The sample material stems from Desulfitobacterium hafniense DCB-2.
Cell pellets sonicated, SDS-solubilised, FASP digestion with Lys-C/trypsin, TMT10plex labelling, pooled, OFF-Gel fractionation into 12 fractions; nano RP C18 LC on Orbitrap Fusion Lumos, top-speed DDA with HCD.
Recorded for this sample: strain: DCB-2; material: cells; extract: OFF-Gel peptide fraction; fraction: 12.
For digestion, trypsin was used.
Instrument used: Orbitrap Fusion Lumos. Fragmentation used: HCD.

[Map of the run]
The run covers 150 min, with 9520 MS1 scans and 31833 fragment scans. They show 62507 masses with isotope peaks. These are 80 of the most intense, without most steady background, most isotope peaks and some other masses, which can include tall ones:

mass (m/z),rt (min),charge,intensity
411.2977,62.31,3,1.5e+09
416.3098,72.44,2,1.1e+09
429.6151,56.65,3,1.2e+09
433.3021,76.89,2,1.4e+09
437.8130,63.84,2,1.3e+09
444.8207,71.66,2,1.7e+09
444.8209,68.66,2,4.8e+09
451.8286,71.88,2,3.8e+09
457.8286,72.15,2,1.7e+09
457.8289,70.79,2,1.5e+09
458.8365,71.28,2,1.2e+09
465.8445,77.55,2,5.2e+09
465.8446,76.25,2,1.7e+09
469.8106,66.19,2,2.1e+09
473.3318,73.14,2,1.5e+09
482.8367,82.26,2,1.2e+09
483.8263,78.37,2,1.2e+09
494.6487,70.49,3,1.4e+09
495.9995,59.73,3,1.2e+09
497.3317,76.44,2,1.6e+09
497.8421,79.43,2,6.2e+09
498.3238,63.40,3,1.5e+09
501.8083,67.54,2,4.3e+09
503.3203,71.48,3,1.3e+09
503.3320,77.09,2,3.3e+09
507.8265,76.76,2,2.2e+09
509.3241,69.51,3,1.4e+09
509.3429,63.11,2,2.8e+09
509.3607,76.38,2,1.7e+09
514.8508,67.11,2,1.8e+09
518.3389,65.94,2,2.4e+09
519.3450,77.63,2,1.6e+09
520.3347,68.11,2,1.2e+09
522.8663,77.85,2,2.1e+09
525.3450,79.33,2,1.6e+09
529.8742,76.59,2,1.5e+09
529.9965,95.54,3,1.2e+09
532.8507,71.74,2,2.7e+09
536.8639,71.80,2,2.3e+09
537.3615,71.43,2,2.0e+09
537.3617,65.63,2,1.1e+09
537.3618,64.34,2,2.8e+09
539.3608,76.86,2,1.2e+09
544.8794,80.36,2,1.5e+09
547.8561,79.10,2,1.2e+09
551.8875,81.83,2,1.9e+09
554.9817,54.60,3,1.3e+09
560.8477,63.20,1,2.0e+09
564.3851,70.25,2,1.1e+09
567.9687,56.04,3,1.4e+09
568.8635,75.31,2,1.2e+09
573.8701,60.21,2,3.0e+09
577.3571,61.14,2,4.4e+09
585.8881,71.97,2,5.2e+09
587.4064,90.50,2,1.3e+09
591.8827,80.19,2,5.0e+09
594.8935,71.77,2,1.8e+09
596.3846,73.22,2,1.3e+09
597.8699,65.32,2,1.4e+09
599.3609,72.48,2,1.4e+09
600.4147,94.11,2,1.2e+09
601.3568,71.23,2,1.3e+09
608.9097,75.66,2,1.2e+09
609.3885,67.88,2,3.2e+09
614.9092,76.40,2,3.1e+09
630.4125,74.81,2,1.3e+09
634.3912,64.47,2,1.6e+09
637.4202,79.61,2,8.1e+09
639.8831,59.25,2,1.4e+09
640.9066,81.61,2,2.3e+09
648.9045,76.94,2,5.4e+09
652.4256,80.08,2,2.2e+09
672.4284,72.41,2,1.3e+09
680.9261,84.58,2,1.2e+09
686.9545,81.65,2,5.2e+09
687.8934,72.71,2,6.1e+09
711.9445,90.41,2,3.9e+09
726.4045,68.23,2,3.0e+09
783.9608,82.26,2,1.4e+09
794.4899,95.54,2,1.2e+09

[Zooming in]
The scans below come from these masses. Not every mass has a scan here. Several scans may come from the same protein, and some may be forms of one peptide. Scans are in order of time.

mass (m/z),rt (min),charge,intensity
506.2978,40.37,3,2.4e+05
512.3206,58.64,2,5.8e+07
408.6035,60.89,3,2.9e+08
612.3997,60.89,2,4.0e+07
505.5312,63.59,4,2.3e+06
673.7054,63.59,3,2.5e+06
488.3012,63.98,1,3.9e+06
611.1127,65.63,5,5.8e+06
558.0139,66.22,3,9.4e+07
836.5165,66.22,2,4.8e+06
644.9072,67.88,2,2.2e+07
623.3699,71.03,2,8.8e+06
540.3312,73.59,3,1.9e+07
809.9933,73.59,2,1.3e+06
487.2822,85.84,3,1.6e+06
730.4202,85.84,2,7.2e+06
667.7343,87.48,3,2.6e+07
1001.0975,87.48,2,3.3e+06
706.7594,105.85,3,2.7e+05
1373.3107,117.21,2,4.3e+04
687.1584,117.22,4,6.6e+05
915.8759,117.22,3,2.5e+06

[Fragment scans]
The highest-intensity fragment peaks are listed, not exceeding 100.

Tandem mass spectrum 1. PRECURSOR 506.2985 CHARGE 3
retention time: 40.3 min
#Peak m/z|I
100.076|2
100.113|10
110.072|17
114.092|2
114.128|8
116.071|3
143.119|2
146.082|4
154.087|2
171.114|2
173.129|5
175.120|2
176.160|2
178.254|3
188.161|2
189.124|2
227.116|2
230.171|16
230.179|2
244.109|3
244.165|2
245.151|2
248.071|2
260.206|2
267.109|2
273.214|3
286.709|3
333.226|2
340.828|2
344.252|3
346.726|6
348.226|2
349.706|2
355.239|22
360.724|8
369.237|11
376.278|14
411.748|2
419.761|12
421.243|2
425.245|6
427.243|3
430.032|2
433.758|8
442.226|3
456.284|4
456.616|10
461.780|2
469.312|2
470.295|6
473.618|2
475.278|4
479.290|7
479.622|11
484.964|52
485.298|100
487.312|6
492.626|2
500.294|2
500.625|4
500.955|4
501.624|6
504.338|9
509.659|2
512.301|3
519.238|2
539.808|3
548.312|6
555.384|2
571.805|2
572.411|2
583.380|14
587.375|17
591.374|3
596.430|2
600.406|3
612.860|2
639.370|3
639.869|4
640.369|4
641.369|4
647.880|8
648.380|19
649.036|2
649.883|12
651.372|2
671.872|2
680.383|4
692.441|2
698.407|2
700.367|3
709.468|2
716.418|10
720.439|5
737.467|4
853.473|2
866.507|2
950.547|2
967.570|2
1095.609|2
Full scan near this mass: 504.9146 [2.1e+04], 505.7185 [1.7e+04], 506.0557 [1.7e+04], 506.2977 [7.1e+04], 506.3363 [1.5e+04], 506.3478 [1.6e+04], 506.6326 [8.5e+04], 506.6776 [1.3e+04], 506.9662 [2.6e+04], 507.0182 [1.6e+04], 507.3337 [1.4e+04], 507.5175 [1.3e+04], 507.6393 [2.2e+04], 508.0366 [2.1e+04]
Best match: [+229.1629]-RTIHEM[+15.9949]QK[+229.1629] (prob. 0.99)
Assignments:
  110.072 H immonium
  230.171 tag ion
  244.165 b2++
  360.724 b4-NH3++
  369.237 b4++
  376.278 y1
  425.245 b5-NH3++
  433.758 b5++
  469.312 b2-H2O
  470.295 b2-NH3
  484.964 p-CH4SO+++
  500.294 p-H2O+++
  500.625 p-NH3+++
  500.955 p-NH3+++ isotope
  504.338 y2
  572.411 a3
  583.380 b3-NH3
  587.375 y3-CH4SO
  600.406 b3
  651.372 y3
  709.468 a4
  716.418 y4-CH4SO
  720.439 b4-NH3
  737.467 b4
  853.473 y5-CH4SO
  866.507 b5

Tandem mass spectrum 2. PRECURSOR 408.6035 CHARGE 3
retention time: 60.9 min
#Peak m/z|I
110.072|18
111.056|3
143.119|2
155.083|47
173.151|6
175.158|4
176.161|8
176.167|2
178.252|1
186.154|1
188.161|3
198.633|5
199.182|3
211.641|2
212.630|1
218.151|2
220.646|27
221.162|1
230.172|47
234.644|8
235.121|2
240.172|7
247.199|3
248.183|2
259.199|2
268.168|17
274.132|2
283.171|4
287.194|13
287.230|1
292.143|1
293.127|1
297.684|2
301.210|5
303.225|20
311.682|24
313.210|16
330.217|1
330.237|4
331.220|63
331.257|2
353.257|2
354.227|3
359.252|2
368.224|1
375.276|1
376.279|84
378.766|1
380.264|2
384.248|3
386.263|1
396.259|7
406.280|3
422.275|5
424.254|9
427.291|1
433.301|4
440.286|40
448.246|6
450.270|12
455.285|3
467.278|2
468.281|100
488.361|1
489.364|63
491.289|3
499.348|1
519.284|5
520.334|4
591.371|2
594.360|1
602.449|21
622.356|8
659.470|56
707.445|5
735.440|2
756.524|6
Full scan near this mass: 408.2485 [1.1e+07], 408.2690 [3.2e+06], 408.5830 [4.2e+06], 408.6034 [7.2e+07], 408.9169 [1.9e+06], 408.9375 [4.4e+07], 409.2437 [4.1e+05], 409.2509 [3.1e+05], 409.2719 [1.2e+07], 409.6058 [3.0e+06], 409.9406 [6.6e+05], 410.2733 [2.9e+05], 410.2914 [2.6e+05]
Best match: [+229.1629]-THPGLIK[+229.1629] (prob. 0.99)
Assignments:
  110.072 H immonium
  155.083 PG internal
  230.172 tag ion
  234.644 b2++
  235.121 HP internal
  268.168 PGL internal
  283.171 b3++
  292.143 HPG internal
  303.225 a1
  311.682 b4++
  330.237 y4++
  331.220 b1
  359.252 y1-NH3
  368.224 b5++
  376.279 y1
  378.766 y5++
  440.286 a2
  450.270 b2-H2O
  468.281 b2
  489.364 y2
  594.360 a4
  602.449 y3
  622.356 b4
  659.470 y4
  707.445 a5
  735.440 b5
  756.524 y5

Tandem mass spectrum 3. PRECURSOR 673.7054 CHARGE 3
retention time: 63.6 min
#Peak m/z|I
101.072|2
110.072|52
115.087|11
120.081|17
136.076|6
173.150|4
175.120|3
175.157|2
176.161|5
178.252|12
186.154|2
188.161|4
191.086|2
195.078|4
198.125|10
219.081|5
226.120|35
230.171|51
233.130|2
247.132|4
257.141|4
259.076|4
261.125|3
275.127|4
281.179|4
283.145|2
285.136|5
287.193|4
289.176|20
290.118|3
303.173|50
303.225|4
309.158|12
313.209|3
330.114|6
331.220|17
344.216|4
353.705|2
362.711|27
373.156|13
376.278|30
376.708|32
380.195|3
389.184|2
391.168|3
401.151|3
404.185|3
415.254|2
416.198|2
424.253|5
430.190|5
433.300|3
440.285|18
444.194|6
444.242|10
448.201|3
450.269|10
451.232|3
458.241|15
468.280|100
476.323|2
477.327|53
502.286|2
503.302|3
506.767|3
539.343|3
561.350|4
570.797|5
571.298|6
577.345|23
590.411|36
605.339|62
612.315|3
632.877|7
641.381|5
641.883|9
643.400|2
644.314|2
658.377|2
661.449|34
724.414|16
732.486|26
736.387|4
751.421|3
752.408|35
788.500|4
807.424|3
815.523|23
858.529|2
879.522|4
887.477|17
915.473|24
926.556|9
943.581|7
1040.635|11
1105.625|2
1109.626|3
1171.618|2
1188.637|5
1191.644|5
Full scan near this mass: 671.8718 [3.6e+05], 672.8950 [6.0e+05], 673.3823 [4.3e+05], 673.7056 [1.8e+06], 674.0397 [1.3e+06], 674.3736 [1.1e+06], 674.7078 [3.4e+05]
Best match: [+229.1629]-THHFYPQM[+15.9949]AALTK[+229.1629] (prob. 0.99)
Assignments:
  101.072 Q immonium
  110.072 H immonium
  120.081 F immonium
  136.076 Y immonium
  191.086 M[+15.9949]A-CO internal
  198.125 PQ-CO internal
  219.081 M[+15.9949]A internal
  226.120 PQ internal
  230.171 tag ion
  233.130 YP-CO internal
  247.132 HH-CO internal
  257.141 HF-CO internal
  261.125 YP internal
  275.127 HH internal
  285.136 HF internal
  287.193 y3-NH3++
  290.118 M[+15.9949]AA internal
  303.173 b3++
  303.225 a1
  331.220 b1
  373.156 PQM[+15.9949] internal
  376.278 y1
  376.708 b4++
  389.184 YPQ internal
  440.285 a2
  444.194 PQM[+15.9949]A internal
  448.201 HFY internal
  450.269 b2-H2O
  458.241 b5++
  468.280 b2
  477.327 y2
  506.767 b6++
  570.797 b7++
  571.298 b7++ isotope
  577.345 a3
  590.411 y3
  605.339 b3
  644.314 b8++
  661.449 y4
  724.414 a4
  732.486 y5
  752.408 b4
  815.523 y6-CH4SO
  879.522 y6
  887.477 a5
  915.473 b5
  943.581 y7-CH4SO
  1040.635 y8-CH4SO

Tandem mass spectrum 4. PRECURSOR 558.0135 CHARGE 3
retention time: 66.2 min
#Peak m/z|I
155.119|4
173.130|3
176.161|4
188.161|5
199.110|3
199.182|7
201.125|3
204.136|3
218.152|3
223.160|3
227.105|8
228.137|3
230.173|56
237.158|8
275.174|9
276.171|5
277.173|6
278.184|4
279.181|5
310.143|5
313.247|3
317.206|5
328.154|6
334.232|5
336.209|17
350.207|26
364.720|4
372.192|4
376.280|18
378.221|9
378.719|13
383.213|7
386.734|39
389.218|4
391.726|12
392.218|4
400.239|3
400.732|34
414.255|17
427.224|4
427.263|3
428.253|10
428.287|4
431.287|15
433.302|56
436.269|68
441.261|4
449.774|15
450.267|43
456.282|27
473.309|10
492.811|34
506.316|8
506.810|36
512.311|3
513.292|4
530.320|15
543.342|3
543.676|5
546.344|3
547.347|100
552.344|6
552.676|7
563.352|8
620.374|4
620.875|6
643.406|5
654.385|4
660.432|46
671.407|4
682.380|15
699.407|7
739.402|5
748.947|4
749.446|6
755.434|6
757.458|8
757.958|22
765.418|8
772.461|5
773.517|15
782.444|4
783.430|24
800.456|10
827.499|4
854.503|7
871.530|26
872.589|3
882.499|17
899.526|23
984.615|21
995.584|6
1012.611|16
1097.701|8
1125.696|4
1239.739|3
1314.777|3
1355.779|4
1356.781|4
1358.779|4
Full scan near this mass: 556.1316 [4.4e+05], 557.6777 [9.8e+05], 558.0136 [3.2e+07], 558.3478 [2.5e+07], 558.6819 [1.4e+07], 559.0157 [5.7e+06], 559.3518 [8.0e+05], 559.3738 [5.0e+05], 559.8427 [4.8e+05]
Best match: [+229.1629]-SRPETVIINGK[+229.1629] (prob. 0.99)
Assignments:
  173.130 TV-CO internal
  199.110 PE-CO internal
  201.125 TV internal
  227.105 PE internal
  228.137 IN internal
  230.173 tag ion
  237.158 b2++
  277.173 b3-NH3++
  310.143 PET-H2O internal
  317.206 b1
  328.154 PET internal
  350.207 b4++
  376.280 y1
  391.726 b5-H2O++
  392.218 b5-NH3++
  400.732 b5++
  427.224 PETV internal
  428.287 y6-NH3++
  433.302 y2
  441.261 b6-H2O++
  450.267 b6++
  456.282 b2-NH3
  473.309 b2
  506.810 b7++
  530.320 y3-NH3
  547.347 y3
  552.344 p-NH3+++
  552.676 p-NH3+++ isotope
  563.352 b8++
  620.374 b9++
  620.875 b9++ isotope
  643.406 y4-NH3
  660.432 y4
  671.407 a4
  682.380 b4-NH3
  699.407 b4
  772.461 a5
  773.517 y5
  782.444 b5-H2O
  783.430 b5-NH3
  800.456 b5
  871.530 a6
  872.589 y6
  882.499 b6-NH3
  899.526 b6
  984.615 a7
  995.584 b7-NH3
  1012.611 b7
  1097.701 a8
  1125.696 b8
  1239.739 b9

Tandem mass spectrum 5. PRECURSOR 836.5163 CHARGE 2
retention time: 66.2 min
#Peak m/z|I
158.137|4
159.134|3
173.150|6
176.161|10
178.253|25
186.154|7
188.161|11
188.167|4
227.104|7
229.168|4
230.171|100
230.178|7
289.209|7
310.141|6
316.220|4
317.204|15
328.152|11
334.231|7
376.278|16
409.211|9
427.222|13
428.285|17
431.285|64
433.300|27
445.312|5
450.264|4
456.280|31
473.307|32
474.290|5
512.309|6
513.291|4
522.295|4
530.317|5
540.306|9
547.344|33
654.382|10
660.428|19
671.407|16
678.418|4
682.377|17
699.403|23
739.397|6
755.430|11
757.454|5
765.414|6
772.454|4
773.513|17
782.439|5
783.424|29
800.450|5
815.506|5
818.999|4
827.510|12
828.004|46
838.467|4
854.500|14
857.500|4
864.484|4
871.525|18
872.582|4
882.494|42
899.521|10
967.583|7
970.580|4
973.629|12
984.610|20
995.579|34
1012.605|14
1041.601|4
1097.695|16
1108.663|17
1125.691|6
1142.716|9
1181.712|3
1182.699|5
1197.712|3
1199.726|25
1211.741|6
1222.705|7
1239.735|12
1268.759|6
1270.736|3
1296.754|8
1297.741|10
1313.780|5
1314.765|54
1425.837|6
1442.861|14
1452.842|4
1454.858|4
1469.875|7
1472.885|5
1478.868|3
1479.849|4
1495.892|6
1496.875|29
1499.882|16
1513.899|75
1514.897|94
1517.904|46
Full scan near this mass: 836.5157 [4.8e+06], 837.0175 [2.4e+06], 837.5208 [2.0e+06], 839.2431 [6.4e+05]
The same neutral mass as scan 4, in a different charge state and at about the same time. Recurring here: scan 4's b8, b9, y1, y2, y3, y4, y5 and y6.
Best match: [+229.1629]-SRPETVIINGK[+229.1629] (prob. 0.99)
Assignments:
  230.171 tag ion
  289.209 a1
  310.141 PET-H2O internal
  317.204 b1
  328.152 PET internal
  376.278 y1
  427.222 PETV internal
  428.285 y6-NH3++
  433.300 y2
  445.312 a2
  450.264 b6++
  456.280 b2-NH3
  473.307 b2
  530.317 y3-NH3
  540.306 PETVI internal
  547.344 y3
  660.428 y4
  671.407 a4
  678.418 y10++
  682.377 b4-NH3
  699.403 b4
  772.454 a5
  773.513 y5
  782.439 b5-H2O
  783.424 b5-NH3
  800.450 b5
  827.510 p-H2O++
  828.004 p-NH3++
  871.525 a6
  872.582 y6
  882.494 b6-NH3
  899.521 b6
  973.629 y7
  984.610 a7
  995.579 b7-NH3
  1012.605 b7
  1097.695 a8
  1108.663 b8-NH3
  1125.691 b8
  1181.712 y9-H2O
  1182.699 y9-NH3
  1199.726 y9
  1211.741 a9
  1222.705 b9-NH3
  1239.735 b9
  1268.759 a10
  1296.754 b10

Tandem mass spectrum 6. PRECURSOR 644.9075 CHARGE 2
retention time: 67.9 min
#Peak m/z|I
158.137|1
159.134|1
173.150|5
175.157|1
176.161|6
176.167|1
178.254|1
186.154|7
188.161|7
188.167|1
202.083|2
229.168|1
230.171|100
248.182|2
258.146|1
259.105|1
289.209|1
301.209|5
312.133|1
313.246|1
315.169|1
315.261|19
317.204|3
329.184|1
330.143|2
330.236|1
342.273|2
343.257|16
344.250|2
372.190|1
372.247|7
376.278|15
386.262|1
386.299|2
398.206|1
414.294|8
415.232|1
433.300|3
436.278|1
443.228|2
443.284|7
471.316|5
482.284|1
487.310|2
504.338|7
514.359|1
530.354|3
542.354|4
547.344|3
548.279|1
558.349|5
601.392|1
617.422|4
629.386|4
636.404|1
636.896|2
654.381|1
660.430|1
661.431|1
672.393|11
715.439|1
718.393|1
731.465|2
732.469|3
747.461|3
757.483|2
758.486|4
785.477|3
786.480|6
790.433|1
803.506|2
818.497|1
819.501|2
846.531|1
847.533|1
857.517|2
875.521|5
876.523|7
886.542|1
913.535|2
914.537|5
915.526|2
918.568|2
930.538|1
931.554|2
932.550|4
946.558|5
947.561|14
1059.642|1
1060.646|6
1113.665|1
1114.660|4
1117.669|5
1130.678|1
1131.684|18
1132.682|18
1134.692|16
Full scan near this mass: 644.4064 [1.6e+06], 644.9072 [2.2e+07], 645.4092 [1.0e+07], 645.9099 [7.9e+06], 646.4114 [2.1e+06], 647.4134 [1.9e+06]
Best match: [+229.1629]-IAGSNLQK[+229.1629] (prob. 0.99)
Assignments:
  230.171 tag ion
  259.105 GSN internal
  315.169 SNL internal
  315.261 a1
  330.143 AGSN internal
  343.257 b1
  372.190 GSNL internal
  376.278 y1
  386.299 a2
  414.294 b2
  443.228 SNLQ internal
  471.316 b3
  487.310 y2-NH3
  504.338 y2
  530.354 a4
  558.349 b4
  617.422 y3
  654.381 b5-H2O
  672.393 b5
  731.465 y4
  757.483 a6
  785.477 b6
  818.497 y5
  857.517 y6-H2O
  875.521 y6
  913.535 b7
  946.558 y7

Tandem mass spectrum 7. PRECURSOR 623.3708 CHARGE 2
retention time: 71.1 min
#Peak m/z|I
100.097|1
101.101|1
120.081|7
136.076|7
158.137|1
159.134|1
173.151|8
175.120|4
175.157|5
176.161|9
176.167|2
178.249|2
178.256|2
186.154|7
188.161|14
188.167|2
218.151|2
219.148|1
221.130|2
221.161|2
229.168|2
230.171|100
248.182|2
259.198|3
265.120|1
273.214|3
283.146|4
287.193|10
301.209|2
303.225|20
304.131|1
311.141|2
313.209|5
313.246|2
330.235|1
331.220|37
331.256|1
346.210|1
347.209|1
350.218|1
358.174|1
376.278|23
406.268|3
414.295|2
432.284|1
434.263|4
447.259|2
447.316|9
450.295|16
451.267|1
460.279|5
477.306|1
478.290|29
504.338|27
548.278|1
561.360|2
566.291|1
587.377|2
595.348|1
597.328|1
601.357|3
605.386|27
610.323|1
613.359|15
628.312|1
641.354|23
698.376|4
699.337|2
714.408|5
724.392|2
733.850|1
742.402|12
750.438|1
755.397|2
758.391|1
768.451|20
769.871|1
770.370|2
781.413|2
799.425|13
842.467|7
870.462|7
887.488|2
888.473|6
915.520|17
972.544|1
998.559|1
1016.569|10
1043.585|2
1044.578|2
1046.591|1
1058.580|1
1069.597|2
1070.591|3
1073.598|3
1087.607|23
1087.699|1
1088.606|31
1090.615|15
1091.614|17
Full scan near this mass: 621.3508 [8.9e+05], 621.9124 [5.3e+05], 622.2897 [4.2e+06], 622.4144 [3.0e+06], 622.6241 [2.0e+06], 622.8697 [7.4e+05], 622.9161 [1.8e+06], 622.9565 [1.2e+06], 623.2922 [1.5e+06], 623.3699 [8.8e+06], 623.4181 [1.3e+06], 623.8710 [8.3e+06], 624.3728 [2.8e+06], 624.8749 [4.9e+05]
Best match: [+229.1629]-TFYTGAK[+229.1629] (prob. 0.99)
Assignments:
  120.081 F immonium
  136.076 Y immonium
  230.171 tag ion
  265.120 YT internal
  283.146 FY-CO internal
  303.225 a1
  311.141 FY internal
  331.220 b1
  376.278 y1
  447.316 y2
  450.295 a2
  460.279 b2-H2O
  478.290 b2
  504.338 y3
  587.377 y4-H2O
  605.386 y4
  613.359 a3
  641.354 b3
  714.408 a4
  724.392 b4-H2O
  742.402 b4
  750.438 y5-H2O
  768.451 y5
  781.413 b5-H2O
  799.425 b5
  842.467 a6
  870.462 b6
  915.520 y6

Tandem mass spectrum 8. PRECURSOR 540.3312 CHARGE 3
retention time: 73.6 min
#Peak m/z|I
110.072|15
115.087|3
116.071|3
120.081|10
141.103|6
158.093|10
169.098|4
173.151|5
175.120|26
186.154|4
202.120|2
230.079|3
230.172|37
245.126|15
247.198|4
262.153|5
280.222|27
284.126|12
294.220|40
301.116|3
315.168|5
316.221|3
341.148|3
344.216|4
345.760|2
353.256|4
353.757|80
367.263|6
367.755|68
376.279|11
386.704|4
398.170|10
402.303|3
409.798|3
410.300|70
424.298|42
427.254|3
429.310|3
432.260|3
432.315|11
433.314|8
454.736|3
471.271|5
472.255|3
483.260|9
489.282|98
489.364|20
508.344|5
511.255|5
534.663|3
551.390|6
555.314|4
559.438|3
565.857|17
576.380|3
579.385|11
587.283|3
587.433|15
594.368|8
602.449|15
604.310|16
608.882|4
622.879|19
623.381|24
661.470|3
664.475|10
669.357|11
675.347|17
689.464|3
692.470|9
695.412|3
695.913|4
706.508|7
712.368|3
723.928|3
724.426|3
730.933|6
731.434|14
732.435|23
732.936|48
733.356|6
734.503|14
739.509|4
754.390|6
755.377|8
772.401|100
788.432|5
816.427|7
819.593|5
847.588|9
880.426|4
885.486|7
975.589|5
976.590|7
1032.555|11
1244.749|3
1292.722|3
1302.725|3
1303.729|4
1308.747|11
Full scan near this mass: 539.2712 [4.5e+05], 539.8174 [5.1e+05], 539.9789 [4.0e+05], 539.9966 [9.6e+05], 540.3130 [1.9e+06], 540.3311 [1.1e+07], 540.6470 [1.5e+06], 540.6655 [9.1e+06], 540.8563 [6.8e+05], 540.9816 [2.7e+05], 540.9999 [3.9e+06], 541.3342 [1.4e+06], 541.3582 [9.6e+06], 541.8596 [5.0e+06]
Best match: [+229.1629]-K[+229.1629]FIPADGGISR (prob. 0.99)
Assignments:
  120.081 F immonium
  141.103 PA-CO internal
  158.093 y1-NH3
  169.098 PA internal
  175.120 y1
  230.079 DGG internal
  230.172 tag ion
  245.126 y2-NH3
  262.153 y2
  284.126 PAD internal
  294.220 b1++
  301.116 ADGG internal
  315.168 GGIS internal
  341.148 PADG internal
  367.755 b2++
  386.704 y8++
  398.170 PADGG internal
  424.298 b3++
  432.260 y4
  471.271 y5-H2O
  472.255 y5-NH3
  489.282 y5
  508.344 b5++
  511.255 PADGGI internal
  559.438 a1
  565.857 b6++
  587.283 y6-NH3
  587.433 b1
  594.368 b7++
  604.310 y6
  622.879 b8++
  623.381 b8++ isotope
  675.347 y7
  706.508 a2
  734.503 b2
  754.390 y8-H2O
  755.377 y8-NH3
  772.401 y8
  819.593 a3
  847.588 b3
  885.486 y9
  1032.555 y10
  1244.749 b8
Probable co-eluting peptide: [+229.1629]-NM[+15.9949]QNFHLLK[+229.1629], 3+, precursor 540.31. Ions: y1 376.279, y2 489.364, y3 602.449, b4 733.356, y4 739.509, b5 880.426

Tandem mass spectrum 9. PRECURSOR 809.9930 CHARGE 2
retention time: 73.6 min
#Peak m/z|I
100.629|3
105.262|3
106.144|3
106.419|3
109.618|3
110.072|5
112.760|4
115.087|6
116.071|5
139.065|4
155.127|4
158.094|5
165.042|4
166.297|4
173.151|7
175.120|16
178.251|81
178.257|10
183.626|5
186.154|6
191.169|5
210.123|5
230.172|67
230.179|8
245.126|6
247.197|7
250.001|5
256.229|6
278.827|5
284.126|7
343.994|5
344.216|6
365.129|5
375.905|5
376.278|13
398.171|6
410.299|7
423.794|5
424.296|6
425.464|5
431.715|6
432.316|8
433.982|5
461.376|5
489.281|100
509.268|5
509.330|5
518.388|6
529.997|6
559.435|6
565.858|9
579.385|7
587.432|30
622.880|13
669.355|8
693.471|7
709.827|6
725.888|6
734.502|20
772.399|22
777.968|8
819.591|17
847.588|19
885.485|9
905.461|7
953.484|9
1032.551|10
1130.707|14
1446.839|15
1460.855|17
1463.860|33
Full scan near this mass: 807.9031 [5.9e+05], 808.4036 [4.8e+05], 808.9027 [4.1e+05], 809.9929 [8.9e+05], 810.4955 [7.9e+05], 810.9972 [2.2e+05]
Same neutral mass as scan 8, in a different charge state and at about the same time. The peaks in common include that scan's b3, b6++, b8++, y1, y5, y8, y9 and y10.
Best match: [+229.1629]-K[+229.1629]FIPADGGISR (prob. 0.99)
Assignments:
  158.094 y1-NH3
  175.120 y1
  230.172 tag ion
  245.126 y2-NH3
  284.126 PAD internal
  398.171 PADGG internal
  489.281 y5
  559.435 a1
  565.858 b6++
  587.432 b1
  622.880 b8++
  734.502 b2
  772.399 y8
  819.591 a3
  847.588 b3
  885.485 y9
  1032.551 y10
  1130.707 b6

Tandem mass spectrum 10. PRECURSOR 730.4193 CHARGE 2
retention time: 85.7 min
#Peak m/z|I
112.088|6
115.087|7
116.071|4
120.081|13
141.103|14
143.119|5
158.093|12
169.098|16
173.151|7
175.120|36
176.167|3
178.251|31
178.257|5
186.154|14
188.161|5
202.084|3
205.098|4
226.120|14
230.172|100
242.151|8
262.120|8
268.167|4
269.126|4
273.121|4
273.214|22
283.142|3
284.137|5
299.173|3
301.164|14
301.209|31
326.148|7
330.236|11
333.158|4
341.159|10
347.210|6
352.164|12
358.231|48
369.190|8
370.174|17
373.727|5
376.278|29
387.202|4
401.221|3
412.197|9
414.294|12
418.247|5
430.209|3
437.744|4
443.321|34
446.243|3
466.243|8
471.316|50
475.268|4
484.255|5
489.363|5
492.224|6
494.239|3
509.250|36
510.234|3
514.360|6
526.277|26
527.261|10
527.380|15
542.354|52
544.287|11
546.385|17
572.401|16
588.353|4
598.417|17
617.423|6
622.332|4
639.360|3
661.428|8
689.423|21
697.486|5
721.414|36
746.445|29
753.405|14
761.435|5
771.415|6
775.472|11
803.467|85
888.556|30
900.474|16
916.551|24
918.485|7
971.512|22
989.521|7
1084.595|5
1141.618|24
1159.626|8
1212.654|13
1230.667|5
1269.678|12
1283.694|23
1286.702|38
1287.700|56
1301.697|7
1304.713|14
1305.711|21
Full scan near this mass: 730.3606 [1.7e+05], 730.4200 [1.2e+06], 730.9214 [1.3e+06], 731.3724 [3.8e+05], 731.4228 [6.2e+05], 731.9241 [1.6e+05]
Best match: [+229.1629]-AGLAFGGIP[+15.9949]AGQR (prob. 0.55)
Assignments:
  112.088 R-NH3 immonium
  120.081 F immonium
  158.093 y1-NH3
  175.120 y1
  230.172 tag ion
  242.151 GLA internal
  262.120 FGG internal
  273.214 a1
  301.209 b1
  330.236 a2
  333.158 AFGG internal
  358.231 b2
  370.174 P[+15.9949]AGQ internal
  443.321 a3
  471.316 b3
  514.360 a4
  527.261 y5-NH3
  542.354 b4
  544.287 y5
  661.428 a5
  689.423 b5
  721.414 p-H2O++
  746.445 b6
  771.415 y8
  775.472 a7
  803.467 b7
  888.556 a8
  916.551 b8
  918.485 y9
  989.521 y10
  1159.626 y12

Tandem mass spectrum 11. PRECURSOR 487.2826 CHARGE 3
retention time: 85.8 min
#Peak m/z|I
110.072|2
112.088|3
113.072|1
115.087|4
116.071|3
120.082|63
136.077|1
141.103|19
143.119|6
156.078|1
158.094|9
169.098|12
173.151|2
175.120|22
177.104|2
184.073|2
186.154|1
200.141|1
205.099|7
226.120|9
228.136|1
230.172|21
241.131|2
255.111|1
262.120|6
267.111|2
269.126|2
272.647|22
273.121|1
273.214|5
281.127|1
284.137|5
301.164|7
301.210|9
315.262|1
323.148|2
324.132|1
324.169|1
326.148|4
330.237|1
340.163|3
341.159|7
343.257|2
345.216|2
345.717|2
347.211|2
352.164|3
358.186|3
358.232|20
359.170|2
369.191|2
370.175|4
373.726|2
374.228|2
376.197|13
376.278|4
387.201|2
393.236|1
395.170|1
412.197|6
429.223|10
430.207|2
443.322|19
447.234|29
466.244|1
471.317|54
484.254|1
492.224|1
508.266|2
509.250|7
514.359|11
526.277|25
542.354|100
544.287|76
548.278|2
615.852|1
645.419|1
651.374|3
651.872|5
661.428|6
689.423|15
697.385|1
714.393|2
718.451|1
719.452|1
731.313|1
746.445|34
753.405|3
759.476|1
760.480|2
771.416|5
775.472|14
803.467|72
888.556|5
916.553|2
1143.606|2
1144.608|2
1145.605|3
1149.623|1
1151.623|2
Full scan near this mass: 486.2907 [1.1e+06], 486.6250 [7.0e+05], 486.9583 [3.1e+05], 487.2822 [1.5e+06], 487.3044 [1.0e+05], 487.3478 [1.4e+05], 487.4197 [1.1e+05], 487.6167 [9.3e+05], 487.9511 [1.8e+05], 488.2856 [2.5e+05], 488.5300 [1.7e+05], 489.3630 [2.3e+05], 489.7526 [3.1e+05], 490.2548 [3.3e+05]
Best match: no peptide assigned

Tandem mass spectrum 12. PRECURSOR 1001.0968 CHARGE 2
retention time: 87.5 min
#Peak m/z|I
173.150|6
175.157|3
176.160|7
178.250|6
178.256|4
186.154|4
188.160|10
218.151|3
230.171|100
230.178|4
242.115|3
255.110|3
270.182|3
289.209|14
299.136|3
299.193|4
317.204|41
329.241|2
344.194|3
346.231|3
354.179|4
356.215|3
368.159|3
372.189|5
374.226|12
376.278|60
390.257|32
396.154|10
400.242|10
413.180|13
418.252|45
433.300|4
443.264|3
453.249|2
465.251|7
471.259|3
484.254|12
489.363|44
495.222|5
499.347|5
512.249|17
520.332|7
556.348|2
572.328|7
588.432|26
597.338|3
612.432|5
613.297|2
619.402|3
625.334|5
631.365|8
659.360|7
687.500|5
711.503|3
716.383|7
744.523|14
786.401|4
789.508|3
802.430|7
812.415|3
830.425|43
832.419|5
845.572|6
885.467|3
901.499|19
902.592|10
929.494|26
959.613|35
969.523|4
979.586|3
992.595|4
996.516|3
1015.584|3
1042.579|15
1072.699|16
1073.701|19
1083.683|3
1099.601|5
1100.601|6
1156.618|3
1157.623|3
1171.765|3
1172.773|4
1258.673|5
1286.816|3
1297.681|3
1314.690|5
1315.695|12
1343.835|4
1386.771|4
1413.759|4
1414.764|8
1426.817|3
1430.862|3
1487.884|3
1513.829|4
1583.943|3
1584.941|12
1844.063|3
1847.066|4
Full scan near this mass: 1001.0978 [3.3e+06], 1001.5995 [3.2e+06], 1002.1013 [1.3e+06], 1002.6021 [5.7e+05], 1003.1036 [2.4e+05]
Best match: [+229.1629]-STPGSGNVIGGTGVVLK[+229.1629] (prob. 0.99)
Assignments:
  230.171 tag ion
  242.115 PGS internal
  270.182 VIG internal
  289.209 a1
  299.136 PGSG internal
  317.204 b1
  376.278 y1
  390.257 a2
  400.242 b2-H2O
  413.180 PGSGN internal
  418.252 b2
  489.363 y2
  512.249 PGSGNV internal
  572.328 b4
  588.432 y3
  631.365 a5
  659.360 b5
  687.500 y4
  716.383 b6
  744.523 y5
  802.430 a7
  812.415 b7-H2O
  830.425 b7
  845.572 y6
  901.499 a8
  902.592 y7
  929.494 b8
  959.613 y8
  1042.579 b9
  1072.699 y9
  1073.701 y9 isotope
  1099.601 b10
  1100.601 b10 isotope
  1156.618 b11
  1157.623 b11 isotope
  1171.765 y10
  1172.773 y10 isotope
  1314.690 b13
  1413.759 b14
  1583.943 y15

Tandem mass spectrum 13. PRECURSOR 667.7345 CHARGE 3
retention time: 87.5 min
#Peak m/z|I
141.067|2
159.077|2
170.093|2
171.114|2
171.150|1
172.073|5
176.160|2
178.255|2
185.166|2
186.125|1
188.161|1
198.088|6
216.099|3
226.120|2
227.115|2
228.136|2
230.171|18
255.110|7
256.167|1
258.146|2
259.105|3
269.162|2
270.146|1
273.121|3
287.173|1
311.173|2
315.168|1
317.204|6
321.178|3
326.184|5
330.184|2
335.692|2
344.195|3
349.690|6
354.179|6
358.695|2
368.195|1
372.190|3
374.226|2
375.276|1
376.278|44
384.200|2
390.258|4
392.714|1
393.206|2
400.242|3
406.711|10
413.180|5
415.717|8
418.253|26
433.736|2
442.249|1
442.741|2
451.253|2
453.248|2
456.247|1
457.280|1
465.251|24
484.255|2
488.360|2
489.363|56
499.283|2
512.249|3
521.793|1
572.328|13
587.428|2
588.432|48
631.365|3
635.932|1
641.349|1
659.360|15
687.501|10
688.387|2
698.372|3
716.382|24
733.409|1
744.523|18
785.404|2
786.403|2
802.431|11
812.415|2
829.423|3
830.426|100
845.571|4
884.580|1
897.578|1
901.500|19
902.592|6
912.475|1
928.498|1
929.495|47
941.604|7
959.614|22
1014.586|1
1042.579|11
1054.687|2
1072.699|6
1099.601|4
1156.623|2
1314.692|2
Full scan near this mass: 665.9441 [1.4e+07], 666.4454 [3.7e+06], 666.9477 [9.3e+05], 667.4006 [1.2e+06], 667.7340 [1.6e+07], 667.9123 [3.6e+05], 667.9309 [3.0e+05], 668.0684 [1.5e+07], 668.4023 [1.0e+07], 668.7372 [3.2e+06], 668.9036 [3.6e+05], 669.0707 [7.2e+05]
The same neutral mass as scan 12, at another charge and at about the same time. The peaks in common include that scan's y2, y3, y4, y5, y6, y7, y8 and y9.
Best match: [+229.1629]-STPGSGNVIGGTGVVLK[+229.1629] (prob. 0.99)
Assignments:
  141.067 GT-H2O internal
  159.077 GT internal
  171.114 IG internal
  172.073 GN internal
  198.088 GGT-H2O internal
  216.099 GGT internal
  228.136 IGG internal
  230.171 tag ion
  256.167 GVV internal
  258.146 TGV internal
  259.105 SGN internal
  273.121 GGTG internal
  315.168 GTGV internal
  317.204 b1
  376.278 y1
  390.258 a2
  400.242 b2-H2O
  413.180 PGSGN internal
  418.253 b2
  489.363 y2
  512.249 PGSGNV internal
  572.328 b4
  588.432 y3
  631.365 a5
  641.349 b5-H2O
  659.360 b5
  687.501 y4
  688.387 a6
  698.372 b6-H2O
  716.382 b6
  744.523 y5
  802.431 a7
  812.415 b7-H2O
  830.426 b7
  845.571 y6
  884.580 y7-H2O
  901.500 a8
  902.592 y7
  912.475 b8-NH3
  929.495 b8
  941.604 y8-H2O
  959.614 y8
  1014.586 a9
  1042.579 b9
  1054.687 y9-H2O
  1072.699 y9
  1099.601 b10
  1156.623 b11
  1314.692 b13

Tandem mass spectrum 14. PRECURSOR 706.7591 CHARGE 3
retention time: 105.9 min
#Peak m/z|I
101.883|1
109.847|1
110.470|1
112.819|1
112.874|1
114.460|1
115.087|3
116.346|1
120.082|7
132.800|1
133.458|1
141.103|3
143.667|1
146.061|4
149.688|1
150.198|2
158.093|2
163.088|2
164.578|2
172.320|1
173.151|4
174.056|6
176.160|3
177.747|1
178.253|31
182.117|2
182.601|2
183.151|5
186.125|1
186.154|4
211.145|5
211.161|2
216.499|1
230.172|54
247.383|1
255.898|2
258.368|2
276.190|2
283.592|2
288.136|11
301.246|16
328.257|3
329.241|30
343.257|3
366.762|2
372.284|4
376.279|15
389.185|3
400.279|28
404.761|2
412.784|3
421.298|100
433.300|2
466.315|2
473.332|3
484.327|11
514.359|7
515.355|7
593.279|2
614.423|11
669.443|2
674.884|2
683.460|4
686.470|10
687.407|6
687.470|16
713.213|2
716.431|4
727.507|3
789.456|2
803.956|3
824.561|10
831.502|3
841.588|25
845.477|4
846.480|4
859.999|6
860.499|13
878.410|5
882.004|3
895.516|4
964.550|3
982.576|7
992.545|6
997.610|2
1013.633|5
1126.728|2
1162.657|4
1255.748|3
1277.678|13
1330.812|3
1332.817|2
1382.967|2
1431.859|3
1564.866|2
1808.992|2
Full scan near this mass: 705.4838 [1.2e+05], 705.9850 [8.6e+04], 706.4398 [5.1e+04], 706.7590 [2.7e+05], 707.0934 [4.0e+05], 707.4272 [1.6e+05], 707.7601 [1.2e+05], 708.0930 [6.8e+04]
Best match: [+229.1629]-VAPW[+3.9949]TGFLGDPIVRK[+229.1629] (prob. 0.90)
Assignments:
  120.082 F immonium
  183.151 PI-CO internal
  211.145 PI internal
  230.172 tag ion
  288.136 PW[+3.9949] internal
  301.246 a1
  329.241 b1
  372.284 a2
  376.279 y1
  389.185 PW[+3.9949]T internal
  400.279 b2
  412.784 y5-NH3++
  421.298 y5++
  466.315 PIVR internal
  515.355 y2-NH3
  593.279 PW[+3.9949]TGF internal
  614.423 y3-NH3
  687.407 b4
  716.431 y11++
  727.507 y4-NH3
  824.561 y5-NH3
  841.588 y5
  845.477 b6
  846.480 b6 isotope
  859.999 y13++
  895.516 y14++
  964.550 a7
  992.545 b7
  1013.633 y7
  1126.728 y8
  1162.657 b9
  1277.678 b10
  1330.812 y10
  1431.859 y11

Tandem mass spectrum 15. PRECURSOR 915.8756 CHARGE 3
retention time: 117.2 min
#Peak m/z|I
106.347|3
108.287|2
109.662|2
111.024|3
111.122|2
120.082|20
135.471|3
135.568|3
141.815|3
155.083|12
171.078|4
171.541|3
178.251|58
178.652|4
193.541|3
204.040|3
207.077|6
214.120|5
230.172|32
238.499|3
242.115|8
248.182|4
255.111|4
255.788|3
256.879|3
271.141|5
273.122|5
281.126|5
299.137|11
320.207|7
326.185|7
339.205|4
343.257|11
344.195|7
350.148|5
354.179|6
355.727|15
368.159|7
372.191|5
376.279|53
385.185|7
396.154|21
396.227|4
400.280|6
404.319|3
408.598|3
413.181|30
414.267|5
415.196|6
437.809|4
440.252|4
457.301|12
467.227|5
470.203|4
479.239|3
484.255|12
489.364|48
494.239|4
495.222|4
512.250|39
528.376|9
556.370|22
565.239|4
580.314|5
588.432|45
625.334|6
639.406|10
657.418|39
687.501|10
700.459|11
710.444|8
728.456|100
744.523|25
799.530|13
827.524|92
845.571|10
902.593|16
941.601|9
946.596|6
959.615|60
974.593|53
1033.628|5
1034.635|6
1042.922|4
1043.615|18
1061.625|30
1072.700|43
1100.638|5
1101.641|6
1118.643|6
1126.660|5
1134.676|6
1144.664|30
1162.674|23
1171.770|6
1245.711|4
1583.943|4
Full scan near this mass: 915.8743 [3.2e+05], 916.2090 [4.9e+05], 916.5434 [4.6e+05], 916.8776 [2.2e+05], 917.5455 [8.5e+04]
Compared with scan 13, the neutral mass is about 744.42 Da heavier. Recurring here: scan 13's y2, y3, y4, y5, y6, y7, y8 and y9. Moved by the same mass: that scan's b1 to 1061.625 (b9 here), b2 to 1162.674 (b10 here).
Best match: [+229.1629]-LGGVTAVFSTPGSGNVIGGTGVVLK[+229.1629] (prob. 0.99)
Assignments:
  120.082 F immonium
  155.083 PG internal
  214.120 NV internal
  230.172 tag ion
  242.115 PGS internal
  271.141 GNV internal
  273.122 GGTG internal
  299.137 PGSG internal
  343.257 b1
  376.279 y1
  400.280 b2
  413.181 PGSGN internal
  457.301 b3
  489.364 y2
  512.250 PGSGNV internal
  528.376 a4
  556.370 b4
  588.432 y3
  639.406 b5-H2O
  657.418 b5
  687.501 y4
  700.459 a6
  710.444 b6-H2O
  728.456 b6
  744.523 y5
  799.530 a7
  827.524 b7
  845.571 y6
  902.593 y7
  941.601 y8-H2O
  946.596 a8
  959.615 y8
  974.593 b8
  1033.628 a9
  1034.635 a9 isotope
  1043.615 b9-H2O
  1061.625 b9
  1072.700 y9
  1134.676 a10
  1144.664 b10-H2O
  1162.674 b10
  1171.770 y10
  1583.943 y15

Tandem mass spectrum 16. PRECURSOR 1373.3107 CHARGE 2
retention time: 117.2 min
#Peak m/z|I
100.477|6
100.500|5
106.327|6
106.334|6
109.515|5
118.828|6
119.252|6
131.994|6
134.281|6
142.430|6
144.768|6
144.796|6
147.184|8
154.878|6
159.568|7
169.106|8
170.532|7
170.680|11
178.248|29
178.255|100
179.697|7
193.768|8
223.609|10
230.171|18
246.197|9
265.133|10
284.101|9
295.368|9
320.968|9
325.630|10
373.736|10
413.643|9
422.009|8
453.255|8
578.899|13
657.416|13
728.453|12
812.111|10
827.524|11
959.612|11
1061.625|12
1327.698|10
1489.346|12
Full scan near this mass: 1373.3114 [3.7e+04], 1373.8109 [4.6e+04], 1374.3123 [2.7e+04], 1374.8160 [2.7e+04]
Same neutral mass as scan 15, at another charge and at about the same time. Shared peaks include that scan's b5, b6, b7, b9 and y8.
Best match: [+229.1629]-LGGVTAVFSTPGSGNVIGGTGVVLK[+229.1629] (prob. 0.60)
Assignments:
  230.171 tag ion
  657.416 b5
  728.453 b6
  827.524 b7
  959.612 y8
  1061.625 b9

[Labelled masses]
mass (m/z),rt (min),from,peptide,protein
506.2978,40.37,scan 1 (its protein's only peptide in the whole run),[+229.1629]-RTIHEM[+15.9949]QK[+229.1629],SAM-dependent methyltransferase (B8FTY0) (rests on one peptide)
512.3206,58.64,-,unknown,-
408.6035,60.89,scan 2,[+229.1629]-THPGLIK[+229.1629],nusA
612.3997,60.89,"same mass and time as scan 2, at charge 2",[+229.1629]-THPGLIK[+229.1629],nusA
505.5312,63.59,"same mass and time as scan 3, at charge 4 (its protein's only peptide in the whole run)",[+229.1629]-THHFYPQM[+15.9949]AALTK[+229.1629],Cytoplasmic chaperone TorD family protein (B8FTD7) (rests on one peptide)
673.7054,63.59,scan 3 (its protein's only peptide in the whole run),[+229.1629]-THHFYPQM[+15.9949]AALTK[+229.1629],Cytoplasmic chaperone TorD family protein (B8FTD7) (rests on one peptide)
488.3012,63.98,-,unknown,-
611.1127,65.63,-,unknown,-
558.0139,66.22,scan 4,[+229.1629]-SRPETVIINGK[+229.1629],Amidohydrolase (B8G2C7)
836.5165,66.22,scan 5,[+229.1629]-SRPETVIINGK[+229.1629],Amidohydrolase (B8G2C7)
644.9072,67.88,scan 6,[+229.1629]-IAGSNLQK[+229.1629],Methyltransferase type 12 (B8FPH0)
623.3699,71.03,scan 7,[+229.1629]-TFYTGAK[+229.1629],Methyltransferase type 12 (B8FPH0)
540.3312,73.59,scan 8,[+229.1629]-K[+229.1629]FIPADGGISR,CO-methylating acetyl-CoA synthase (B8FXA2)
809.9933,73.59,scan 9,[+229.1629]-K[+229.1629]FIPADGGISR,CO-methylating acetyl-CoA synthase (B8FXA2)
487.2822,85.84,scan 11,unknown,-
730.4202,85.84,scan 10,[+229.1629]-AGLAFGGIP[+15.9949]AGQR (uncertain),"CO-methylating acetyl-CoA synthase (B8FXA2), if the peptide is right"
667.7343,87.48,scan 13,[+229.1629]-STPGSGNVIGGTGVVLK[+229.1629],Amidohydrolase (B8G2C7)
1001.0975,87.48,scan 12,[+229.1629]-STPGSGNVIGGTGVVLK[+229.1629],Amidohydrolase (B8G2C7)
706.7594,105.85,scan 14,[+229.1629]-VAPW[+3.9949]TGFLGDPIVRK[+229.1629],CO-methylating acetyl-CoA synthase (B8FXA2)
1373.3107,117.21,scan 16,[+229.1629]-LGGVTAVFSTPGSGNVIGGTGVVLK[+229.1629] (uncertain),"Amidohydrolase (B8G2C7), if the peptide is right"
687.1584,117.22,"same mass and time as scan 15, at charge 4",[+229.1629]-LGGVTAVFSTPGSGNVIGGTGVVLK[+229.1629],Amidohydrolase (B8G2C7)
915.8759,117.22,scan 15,[+229.1629]-LGGVTAVFSTPGSGNVIGGTGVVLK[+229.1629],Amidohydrolase (B8G2C7)

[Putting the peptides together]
- Scans 4, 5, 12, 13 and 15: 3 peptides of Amidohydrolase (Dhaf_1389, B8G2C7). These scans cover residues 110-134 and 375-385 of its 389 residues. Scan 16 may belong here too.
- Scans 6 and 7: 2 peptides of Methyltransferase type 12 (Dhaf_1649, B8FPH0). These scans cover residues 80-87 and 178-184 of its 200 residues.
- Scans 8, 9 and 14: 2 peptides of CO-methylating acetyl-CoA synthase (Dhaf_2797, B8FXA2). These scans cover residues 126-140 and 653-663 of its 726 residues. Scan 10 may belong here too.